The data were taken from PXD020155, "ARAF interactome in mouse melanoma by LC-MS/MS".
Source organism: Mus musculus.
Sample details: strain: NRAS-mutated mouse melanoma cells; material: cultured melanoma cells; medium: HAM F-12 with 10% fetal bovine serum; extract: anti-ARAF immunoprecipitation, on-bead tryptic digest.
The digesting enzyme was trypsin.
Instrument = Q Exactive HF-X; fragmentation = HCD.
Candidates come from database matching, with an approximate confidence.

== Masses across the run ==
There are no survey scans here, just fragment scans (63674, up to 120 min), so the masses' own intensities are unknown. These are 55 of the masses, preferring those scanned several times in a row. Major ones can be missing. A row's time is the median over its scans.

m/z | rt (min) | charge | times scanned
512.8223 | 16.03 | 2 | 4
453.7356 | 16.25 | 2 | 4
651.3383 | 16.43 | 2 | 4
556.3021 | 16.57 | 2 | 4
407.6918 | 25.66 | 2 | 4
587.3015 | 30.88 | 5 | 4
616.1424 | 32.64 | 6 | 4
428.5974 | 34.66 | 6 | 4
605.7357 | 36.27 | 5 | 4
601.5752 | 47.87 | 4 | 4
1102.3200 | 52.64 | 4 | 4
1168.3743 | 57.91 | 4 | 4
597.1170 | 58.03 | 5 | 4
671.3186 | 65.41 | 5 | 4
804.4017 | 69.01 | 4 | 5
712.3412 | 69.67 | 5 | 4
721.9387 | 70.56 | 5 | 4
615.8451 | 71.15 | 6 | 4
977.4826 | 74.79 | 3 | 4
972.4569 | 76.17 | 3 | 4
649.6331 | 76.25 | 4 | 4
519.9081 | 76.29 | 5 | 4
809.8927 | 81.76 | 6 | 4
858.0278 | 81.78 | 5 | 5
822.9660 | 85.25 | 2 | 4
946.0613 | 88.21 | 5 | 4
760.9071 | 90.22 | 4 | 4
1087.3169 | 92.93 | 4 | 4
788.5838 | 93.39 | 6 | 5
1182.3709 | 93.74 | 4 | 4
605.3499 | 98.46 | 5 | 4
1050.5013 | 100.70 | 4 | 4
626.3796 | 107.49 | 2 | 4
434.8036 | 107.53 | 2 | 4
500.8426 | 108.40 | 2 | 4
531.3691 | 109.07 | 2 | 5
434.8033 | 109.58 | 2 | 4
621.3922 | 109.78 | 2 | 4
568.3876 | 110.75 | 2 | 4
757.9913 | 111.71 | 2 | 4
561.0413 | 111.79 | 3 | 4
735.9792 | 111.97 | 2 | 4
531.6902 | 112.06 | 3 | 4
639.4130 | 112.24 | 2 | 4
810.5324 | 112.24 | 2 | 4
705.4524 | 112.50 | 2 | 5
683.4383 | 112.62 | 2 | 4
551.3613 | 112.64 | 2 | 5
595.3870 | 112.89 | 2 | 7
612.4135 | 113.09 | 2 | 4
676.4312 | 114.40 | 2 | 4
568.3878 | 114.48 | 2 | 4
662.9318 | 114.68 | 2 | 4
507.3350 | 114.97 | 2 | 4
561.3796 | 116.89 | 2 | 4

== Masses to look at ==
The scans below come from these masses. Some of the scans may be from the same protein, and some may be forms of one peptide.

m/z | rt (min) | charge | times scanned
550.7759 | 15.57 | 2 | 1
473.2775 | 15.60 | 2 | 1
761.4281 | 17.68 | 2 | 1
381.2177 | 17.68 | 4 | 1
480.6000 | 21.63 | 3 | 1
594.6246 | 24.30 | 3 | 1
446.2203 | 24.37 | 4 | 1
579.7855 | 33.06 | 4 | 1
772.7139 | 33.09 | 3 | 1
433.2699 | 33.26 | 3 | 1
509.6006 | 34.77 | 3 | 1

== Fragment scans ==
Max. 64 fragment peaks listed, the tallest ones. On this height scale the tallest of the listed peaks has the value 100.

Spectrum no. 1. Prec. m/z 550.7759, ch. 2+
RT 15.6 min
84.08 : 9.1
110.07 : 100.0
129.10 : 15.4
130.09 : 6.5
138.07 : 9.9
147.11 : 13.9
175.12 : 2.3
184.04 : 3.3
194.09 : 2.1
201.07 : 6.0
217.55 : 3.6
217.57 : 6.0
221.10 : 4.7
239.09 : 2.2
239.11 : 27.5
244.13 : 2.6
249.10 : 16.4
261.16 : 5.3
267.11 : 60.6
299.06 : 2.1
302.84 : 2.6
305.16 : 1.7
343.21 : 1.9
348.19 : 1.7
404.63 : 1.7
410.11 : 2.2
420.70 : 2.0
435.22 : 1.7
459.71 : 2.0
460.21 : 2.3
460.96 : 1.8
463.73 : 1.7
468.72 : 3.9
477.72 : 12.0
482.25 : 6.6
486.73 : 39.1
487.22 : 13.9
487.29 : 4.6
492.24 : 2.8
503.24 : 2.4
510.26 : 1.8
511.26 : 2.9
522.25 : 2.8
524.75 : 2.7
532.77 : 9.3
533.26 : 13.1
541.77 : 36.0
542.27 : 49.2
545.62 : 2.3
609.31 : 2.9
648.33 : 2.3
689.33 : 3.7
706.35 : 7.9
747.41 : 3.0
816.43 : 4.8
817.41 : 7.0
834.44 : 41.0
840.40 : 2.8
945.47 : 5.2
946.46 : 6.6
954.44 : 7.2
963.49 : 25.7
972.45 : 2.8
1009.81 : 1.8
Candidate sequences: {"HESVRGSSNK": "99%"}
Fragment annotation: 147.11 y1 | 261.16 y2 | 348.19 y3 | 435.22 y4 | 492.24 y5 | 747.41 y7 | 834.44 y8 | 963.49 y9 | 482.25 y9++ | 267.11 b2 | 609.31 b5 | 305.16 b5++ | 840.40 b8 | 420.70 b8++ | 954.44 b9 | 477.72 b9++ | 129.10 y1-H2O | 130.09 y1-NH3 | 244.13 y2-NH3 | 816.43 y8-H2O | 817.41 y8-NH3 | 945.47 y9-H2O | 946.46 y9-NH3 | 249.10 b2-H2O | 468.72 b9-H2O++ | 239.11 a2 | 541.77 precursor-H2O++ | 542.27 precursor-NH3++ | 84.08 imm(K-NH3) | 110.07 imm(H)

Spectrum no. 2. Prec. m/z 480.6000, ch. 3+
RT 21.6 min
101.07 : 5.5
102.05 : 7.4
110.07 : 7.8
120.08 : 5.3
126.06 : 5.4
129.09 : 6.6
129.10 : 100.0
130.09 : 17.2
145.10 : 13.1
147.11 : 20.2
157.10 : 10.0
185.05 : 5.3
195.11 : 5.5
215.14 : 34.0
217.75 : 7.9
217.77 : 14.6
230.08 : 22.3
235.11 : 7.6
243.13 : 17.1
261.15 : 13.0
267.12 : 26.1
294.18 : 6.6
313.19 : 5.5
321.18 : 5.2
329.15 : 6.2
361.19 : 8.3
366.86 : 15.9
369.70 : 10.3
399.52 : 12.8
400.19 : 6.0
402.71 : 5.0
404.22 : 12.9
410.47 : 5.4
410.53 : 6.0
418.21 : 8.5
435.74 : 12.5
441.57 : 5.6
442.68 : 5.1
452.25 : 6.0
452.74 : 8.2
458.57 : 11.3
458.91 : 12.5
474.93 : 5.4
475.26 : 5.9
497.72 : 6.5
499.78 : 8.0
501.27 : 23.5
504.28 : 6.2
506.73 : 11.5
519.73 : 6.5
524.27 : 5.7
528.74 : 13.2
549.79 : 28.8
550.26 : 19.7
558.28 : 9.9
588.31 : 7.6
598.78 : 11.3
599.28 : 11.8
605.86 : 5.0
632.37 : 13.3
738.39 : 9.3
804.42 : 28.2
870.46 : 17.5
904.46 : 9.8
Candidate sequences: {"DNVLKPSKGPQEK": "99%"}
Fragment annotation: 147.11 y1 | 404.22 y3 | 501.27 y4 | 558.28 y5 | 870.46 y8 | 435.74 y8++ | 499.78 y9++ | 605.86 y11++ | 230.08 b2 | 329.15 b3 | 129.10 y1-H2O | 130.09 y1-NH3 | 474.93 precursor-NH3+++ | 313.19 int KPS | 101.07 imm(Q) | 102.05 imm(E) | 475.26 precursor-NH3+++ M+1

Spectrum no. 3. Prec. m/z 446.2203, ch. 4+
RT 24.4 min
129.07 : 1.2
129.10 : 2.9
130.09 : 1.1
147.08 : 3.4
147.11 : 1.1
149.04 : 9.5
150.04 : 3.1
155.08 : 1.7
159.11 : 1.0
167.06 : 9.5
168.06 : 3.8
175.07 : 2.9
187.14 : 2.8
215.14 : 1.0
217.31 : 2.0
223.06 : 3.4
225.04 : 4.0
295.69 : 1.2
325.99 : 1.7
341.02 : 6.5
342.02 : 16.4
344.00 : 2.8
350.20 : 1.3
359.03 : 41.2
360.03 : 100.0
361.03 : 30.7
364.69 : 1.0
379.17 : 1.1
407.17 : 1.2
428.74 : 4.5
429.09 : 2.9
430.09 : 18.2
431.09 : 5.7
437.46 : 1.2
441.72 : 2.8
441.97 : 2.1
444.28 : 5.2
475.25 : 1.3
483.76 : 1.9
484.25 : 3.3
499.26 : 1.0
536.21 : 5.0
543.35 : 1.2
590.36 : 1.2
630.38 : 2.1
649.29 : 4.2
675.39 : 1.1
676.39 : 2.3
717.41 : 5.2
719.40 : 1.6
Candidate sequences: {"EASHELMQHELRSSK": "90%"}
Fragment annotation: 147.11 y1 | 590.36 y5 | 295.69 y5++ | 719.40 y6 | 428.74 y7++ | 129.10 y1-H2O | 130.09 y1-NH3 | 483.76 y8-H2O++ | 484.25 y8-NH3++ | 407.17 b4-H2O | 536.21 b5-H2O | 649.29 b6-H2O | 441.72 precursor-H2O++++ | 441.97 precursor-H2O++++ M+1

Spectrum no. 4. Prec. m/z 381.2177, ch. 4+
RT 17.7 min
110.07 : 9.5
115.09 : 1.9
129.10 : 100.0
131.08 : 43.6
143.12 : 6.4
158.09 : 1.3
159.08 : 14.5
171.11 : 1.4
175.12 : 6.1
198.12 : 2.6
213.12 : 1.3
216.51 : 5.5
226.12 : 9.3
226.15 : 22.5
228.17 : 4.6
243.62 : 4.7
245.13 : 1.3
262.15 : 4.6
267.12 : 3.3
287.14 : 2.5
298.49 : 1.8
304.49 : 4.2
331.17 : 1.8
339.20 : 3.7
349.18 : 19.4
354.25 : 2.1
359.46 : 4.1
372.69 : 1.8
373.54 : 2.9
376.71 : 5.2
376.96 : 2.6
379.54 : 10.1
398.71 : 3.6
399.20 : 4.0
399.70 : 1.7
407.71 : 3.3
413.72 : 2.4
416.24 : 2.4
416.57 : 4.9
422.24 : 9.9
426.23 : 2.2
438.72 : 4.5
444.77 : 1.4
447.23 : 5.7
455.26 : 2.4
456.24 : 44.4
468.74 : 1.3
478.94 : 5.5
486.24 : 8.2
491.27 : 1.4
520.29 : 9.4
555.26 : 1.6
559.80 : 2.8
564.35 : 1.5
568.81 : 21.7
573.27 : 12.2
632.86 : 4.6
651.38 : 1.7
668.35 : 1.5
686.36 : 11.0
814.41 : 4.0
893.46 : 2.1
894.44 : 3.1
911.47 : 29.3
Candidate sequences: {"SAVKPKPQLSHSSR": "99%"}
Fragment annotation: 175.12 y1 | 262.15 y2 | 349.18 y3 | 486.24 y4 | 243.62 y4++ | 573.27 y5 | 287.14 y5++ | 686.36 y6 | 814.41 y7 | 407.71 y7++ | 911.47 y8 | 456.24 y8++ | 304.49 y8+++ | 520.29 y9++ | 568.81 y10++ | 379.54 y10+++ | 632.86 y11++ | 422.24 y11+++ | 455.26 y12+++ | 478.94 y13+++ | 359.46 y13++++ | 159.08 b2 | 158.09 y1-NH3 | 245.13 y2-NH3 | 331.17 y3-H2O | 555.26 y5-H2O | 668.35 y6-H2O | 398.71 y7-H2O++ | 399.20 y7-NH3++ | 893.46 y8-H2O | 894.44 y8-NH3 | 447.23 y8-H2O++ | 559.80 y10-H2O++ | 131.08 a2 | 376.71 precursor-H2O++++ | 376.96 precursor-NH3++++ | 143.12 int AV-CO | 171.11 int AV | 198.12 int PQ-CO | 226.12 int PQ | 226.15 int KP | 228.17 int VK | 339.20 int PQL | 354.25 int KPK | 426.23 int PQLS | 651.38 int PKPQLS | 110.07 imm(H)

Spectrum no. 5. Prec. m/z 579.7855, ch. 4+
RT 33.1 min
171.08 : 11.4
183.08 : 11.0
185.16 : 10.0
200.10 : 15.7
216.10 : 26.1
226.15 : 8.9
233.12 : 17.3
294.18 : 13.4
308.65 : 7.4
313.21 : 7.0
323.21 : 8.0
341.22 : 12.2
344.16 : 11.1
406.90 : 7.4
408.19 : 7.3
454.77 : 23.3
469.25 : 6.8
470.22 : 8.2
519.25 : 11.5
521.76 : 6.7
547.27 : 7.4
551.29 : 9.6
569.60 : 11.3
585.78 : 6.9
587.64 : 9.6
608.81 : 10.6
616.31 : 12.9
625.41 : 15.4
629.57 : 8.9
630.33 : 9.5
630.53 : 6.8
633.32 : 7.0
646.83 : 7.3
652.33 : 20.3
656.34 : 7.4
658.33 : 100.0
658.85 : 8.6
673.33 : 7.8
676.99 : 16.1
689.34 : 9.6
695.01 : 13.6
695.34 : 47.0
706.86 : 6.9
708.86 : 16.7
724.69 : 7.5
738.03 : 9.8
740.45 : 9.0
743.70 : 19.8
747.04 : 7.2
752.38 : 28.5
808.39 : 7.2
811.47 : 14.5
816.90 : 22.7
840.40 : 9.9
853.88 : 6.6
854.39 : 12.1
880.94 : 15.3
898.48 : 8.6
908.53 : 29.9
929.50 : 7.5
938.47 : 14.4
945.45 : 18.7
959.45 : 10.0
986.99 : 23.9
Candidate sequences: {"SGAQPDKESTVDRLSEQGHFK": "99%"}
Fragment annotation: 294.18 y2 | 551.29 y9++ | 608.81 y10++ | 658.33 y11++ | 708.86 y12++ | 752.38 y13++ | 816.90 y14++ | 880.94 y15++ | 587.64 y15+++ | 938.47 y16++ | 986.99 y17++ | 724.69 y19+++ | 743.70 y20+++ | 216.10 b3 | 344.16 b4 | 408.19 y7-NH3++ | 808.39 y14-NH3++

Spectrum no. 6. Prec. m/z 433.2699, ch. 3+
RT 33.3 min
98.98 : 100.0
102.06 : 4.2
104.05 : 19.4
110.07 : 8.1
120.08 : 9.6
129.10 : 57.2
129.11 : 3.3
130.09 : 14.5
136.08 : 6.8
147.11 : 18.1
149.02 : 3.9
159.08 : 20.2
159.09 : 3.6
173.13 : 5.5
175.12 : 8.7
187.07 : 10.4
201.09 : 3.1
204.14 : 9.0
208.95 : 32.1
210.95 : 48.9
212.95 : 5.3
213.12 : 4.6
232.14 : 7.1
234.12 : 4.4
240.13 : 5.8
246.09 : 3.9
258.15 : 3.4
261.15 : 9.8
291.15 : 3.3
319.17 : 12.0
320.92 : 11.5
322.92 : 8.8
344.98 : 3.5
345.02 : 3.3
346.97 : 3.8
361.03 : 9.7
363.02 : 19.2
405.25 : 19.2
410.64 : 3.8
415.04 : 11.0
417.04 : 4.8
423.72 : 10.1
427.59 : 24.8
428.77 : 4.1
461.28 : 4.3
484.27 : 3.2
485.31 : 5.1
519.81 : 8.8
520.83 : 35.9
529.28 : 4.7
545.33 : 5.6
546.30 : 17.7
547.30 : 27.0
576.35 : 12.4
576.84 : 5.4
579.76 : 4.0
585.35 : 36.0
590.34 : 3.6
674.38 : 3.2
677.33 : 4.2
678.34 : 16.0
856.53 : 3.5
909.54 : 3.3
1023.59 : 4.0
Candidate sequences: {"KEAIIRINVGGK": "99%"}
Fragment annotation: 147.11 y1 | 204.14 y2 | 261.15 y3 | 856.53 y8 | 428.77 y8++ | 485.31 y9++ | 520.83 y10++ | 585.35 y11++ | 258.15 b2 | 576.35 b11++ | 129.10 y1-H2O | 130.09 y1-NH3 | 576.84 y11-NH3++ | 240.13 b2-H2O | 213.12 b4-NH3++ | 461.28 b8-NH3++ | 427.59 precursor-NH3+++ | 102.06 imm(E) | 129.11 imm(R)

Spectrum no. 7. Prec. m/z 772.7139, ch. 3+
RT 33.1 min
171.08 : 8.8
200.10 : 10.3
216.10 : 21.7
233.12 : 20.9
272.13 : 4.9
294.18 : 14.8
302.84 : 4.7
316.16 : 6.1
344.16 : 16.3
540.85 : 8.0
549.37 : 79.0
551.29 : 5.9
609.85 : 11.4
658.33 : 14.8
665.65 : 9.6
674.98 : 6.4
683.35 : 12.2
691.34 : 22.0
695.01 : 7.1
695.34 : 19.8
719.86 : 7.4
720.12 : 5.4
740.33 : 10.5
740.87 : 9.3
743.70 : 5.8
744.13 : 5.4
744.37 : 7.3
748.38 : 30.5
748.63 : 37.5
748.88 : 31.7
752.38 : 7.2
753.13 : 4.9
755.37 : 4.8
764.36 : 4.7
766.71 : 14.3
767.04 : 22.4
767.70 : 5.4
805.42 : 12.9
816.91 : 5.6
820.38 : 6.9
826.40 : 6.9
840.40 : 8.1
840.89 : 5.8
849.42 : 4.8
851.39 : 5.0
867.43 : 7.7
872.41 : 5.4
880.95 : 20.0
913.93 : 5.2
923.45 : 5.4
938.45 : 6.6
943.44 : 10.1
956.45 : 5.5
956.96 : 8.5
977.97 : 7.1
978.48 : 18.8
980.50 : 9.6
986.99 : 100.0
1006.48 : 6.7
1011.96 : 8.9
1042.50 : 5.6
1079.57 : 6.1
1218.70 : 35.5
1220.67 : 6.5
The same neutral mass as scan 5, in a different charge state and at about the same time. Recurring here: scan 5's y2, y9++, y13++, y14++, y15++, y16++, y17++ and y20+++.
Candidate sequences: {"SGAQPDKESTVDRLSEQGHFK": "90%"}
Fragment annotation: 294.18 y2 | 551.29 y9++ | 752.38 y13++ | 816.91 y14++ | 880.95 y15++ | 938.45 y16++ | 986.99 y17++ | 743.70 y20+++ | 216.10 b3 | 344.16 b4 | 943.44 b18++ | 1011.96 b19++ | 977.97 y17-H2O++ | 978.48 y17-NH3++ | 1042.50 y18-NH3++ | 316.16 a4 | 766.71 precursor-H2O+++ | 767.04 precursor-NH3+++

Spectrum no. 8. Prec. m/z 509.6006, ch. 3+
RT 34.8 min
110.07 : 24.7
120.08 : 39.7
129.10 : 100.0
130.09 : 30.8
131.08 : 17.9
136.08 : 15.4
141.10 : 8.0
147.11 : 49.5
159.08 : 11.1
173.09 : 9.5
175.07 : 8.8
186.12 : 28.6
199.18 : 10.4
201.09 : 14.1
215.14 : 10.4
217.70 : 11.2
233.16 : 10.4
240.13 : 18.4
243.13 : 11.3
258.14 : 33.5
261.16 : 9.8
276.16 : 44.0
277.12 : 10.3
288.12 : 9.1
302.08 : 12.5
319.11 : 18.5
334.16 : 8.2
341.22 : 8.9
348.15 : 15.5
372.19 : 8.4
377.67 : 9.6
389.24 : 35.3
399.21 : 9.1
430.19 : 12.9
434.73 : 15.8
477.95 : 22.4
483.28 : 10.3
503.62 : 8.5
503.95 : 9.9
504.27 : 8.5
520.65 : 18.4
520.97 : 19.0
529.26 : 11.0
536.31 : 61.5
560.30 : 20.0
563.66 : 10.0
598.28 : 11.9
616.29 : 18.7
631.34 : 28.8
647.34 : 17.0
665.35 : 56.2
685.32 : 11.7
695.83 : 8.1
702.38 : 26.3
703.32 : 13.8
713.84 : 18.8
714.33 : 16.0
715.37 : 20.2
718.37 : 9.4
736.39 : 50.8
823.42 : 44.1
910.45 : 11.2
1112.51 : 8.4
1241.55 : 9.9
Candidate sequences: {"PPMEKELAAGQVEK": "90%"}
Fragment annotation: 147.11 y1 | 276.16 y2 | 560.30 y5 | 631.34 y6 | 702.38 y7 | 715.37 y13++ | 129.10 y1-H2O | 130.09 y1-NH3 | 258.14 y2-H2O | 348.15 b6-NH3++

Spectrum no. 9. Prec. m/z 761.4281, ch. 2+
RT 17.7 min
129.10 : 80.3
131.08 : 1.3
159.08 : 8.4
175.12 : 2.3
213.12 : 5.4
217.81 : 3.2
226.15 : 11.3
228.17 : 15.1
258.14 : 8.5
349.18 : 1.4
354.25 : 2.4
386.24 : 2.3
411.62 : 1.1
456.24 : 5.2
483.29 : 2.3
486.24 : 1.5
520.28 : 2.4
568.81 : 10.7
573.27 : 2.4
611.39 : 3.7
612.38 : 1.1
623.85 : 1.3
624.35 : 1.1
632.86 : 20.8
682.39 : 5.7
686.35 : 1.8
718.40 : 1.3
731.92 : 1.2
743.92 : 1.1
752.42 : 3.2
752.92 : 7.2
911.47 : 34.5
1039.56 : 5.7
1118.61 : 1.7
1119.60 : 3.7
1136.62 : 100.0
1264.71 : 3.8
The same neutral mass as scan 4, at another charge and at about the same time. The peaks in common include scan 4's y4, y5, y6, y8, y8++, y9++, y10++ and y11++.
Candidate sequences: {"SAVKPKPQLSHSSR": "99%"}
Fragment annotation: 175.12 y1 | 349.18 y3 | 486.24 y4 | 573.27 y5 | 686.35 y6 | 911.47 y8 | 456.24 y8++ | 1039.56 y9 | 520.28 y9++ | 1136.62 y10 | 568.81 y10++ | 1264.71 y11 | 632.86 y11++ | 682.39 y12++ | 159.08 b2 | 258.14 b3 | 386.24 b4 | 483.29 b5 | 611.39 b6 | 1118.61 y10-H2O | 1119.60 y10-NH3 | 623.85 y11-H2O++ | 624.35 y11-NH3++ | 131.08 a2 | 752.42 precursor-H2O++ | 752.92 precursor-NH3++ | 226.15 int KP | 228.17 int VK | 354.25 int KPK

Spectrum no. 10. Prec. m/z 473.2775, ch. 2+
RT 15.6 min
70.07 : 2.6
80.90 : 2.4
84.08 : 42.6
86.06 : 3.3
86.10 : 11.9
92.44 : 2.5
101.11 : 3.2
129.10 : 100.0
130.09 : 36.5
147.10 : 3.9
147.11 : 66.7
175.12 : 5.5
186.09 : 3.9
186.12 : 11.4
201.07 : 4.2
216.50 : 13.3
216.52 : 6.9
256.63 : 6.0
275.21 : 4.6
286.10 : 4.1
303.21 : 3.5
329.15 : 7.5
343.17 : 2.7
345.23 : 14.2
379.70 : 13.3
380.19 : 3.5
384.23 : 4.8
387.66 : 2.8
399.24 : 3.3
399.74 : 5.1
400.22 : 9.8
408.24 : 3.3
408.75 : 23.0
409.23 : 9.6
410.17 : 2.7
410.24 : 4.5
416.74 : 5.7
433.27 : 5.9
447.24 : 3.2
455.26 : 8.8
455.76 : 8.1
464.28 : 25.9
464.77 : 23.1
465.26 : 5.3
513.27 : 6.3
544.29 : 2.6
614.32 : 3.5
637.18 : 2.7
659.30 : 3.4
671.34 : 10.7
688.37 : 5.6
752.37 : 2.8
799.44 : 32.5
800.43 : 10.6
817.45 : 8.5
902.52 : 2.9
Candidate sequences: {"LNRETGKK": "98%"}
Fragment annotation: 147.11 y1 | 275.21 y2 | 433.27 y4 | 416.74 y7++ | 384.23 b3 | 513.27 b4 | 614.32 b5 | 671.34 b6 | 799.44 b7 | 400.22 b7++ | 129.10 y1-H2O | 130.09 y1-NH3 | 464.28 precursor-H2O++ | 464.77 precursor-NH3++ | 84.08 imm(K-NH3) | 86.10 imm(L/I) | 101.11 imm(K)

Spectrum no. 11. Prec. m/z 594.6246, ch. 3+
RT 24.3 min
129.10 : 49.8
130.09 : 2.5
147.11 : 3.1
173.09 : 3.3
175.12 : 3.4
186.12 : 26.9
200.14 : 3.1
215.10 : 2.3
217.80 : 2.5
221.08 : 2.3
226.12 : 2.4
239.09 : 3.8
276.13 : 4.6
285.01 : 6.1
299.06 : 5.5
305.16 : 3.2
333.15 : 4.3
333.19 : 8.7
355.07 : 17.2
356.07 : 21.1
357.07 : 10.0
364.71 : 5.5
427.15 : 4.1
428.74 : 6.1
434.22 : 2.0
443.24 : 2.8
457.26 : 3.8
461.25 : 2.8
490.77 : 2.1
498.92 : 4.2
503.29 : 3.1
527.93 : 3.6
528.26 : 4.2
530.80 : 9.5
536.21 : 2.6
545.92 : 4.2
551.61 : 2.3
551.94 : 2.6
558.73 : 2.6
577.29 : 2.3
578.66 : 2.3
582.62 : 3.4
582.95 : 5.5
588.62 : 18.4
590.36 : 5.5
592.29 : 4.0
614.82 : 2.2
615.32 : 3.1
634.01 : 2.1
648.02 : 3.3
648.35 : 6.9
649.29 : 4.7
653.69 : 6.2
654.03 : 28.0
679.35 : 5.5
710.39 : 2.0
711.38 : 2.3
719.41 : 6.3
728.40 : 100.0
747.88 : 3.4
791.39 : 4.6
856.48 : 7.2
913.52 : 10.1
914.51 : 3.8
The same neutral mass as scan 3, at another charge and at about the same time. The peaks in common include scan 3's y1, y5 and y6.
Candidate sequences: {"EASHELMQHELRSSK": "90%"}
Fragment annotation: 147.11 y1 | 590.36 y5 | 719.41 y6 | 614.82 y10++ | 679.35 y11++ | 747.88 y12++ | 498.92 y12+++ | 791.39 y13++ | 527.93 y13+++ | 551.61 y14+++ | 129.10 y1-H2O | 130.09 y1-NH3 | 536.21 b5-H2O | 649.29 b6-H2O | 173.09 a2 | 588.62 precursor-H2O+++ | 528.26 y13+++ M+1 | 551.94 y14+++ M+1 | 615.32 y10++ M+1
Likely interfering peptide: GAFGKPQGTVAR, charge 2, m/z 594.83; its peaks: 175.12 y1 | 276.13 b3 | 461.25 b5 | 503.29 y5 | 728.40 y7 | 913.52 y9

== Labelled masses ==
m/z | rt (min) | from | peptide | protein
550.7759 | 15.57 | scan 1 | HESVRGSSNK | Rbbp6
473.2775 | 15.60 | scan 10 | LNRETGKK | Rbbp6
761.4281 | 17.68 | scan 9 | SAVKPKPQLSHSSR | Rbbp6
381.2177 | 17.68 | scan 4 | SAVKPKPQLSHSSR | Rbbp6
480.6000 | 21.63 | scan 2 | DNVLKPSKGPQEK | Rbbp6
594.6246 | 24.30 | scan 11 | EASHELMQHELRSSK | Rbbp6
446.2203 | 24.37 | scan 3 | EASHELMQHELRSSK | Rbbp6
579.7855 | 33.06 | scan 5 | SGAQPDKESTVDRLSEQGHFK | Rbbp6
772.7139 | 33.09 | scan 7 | SGAQPDKESTVDRLSEQGHFK | Rbbp6
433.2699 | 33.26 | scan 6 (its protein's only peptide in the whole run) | KEAIIRINVGGK | Actr6 (rests on one peptide)
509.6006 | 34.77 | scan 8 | PPMEKELAAGQVEK | Rbbp6

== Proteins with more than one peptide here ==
- Scans 1, 2, 3, 4, 5, 7, 8, 9, 10 and 11: 7 peptides of E3 ubiquitin-protein ligase RBBP6 (Rbbp6, P97868). These scans cover residues 1033-1045, 1212-1219, 1380-1394, 1422-1442, 1457-1466 and 1596-1623 of its 1790 residues.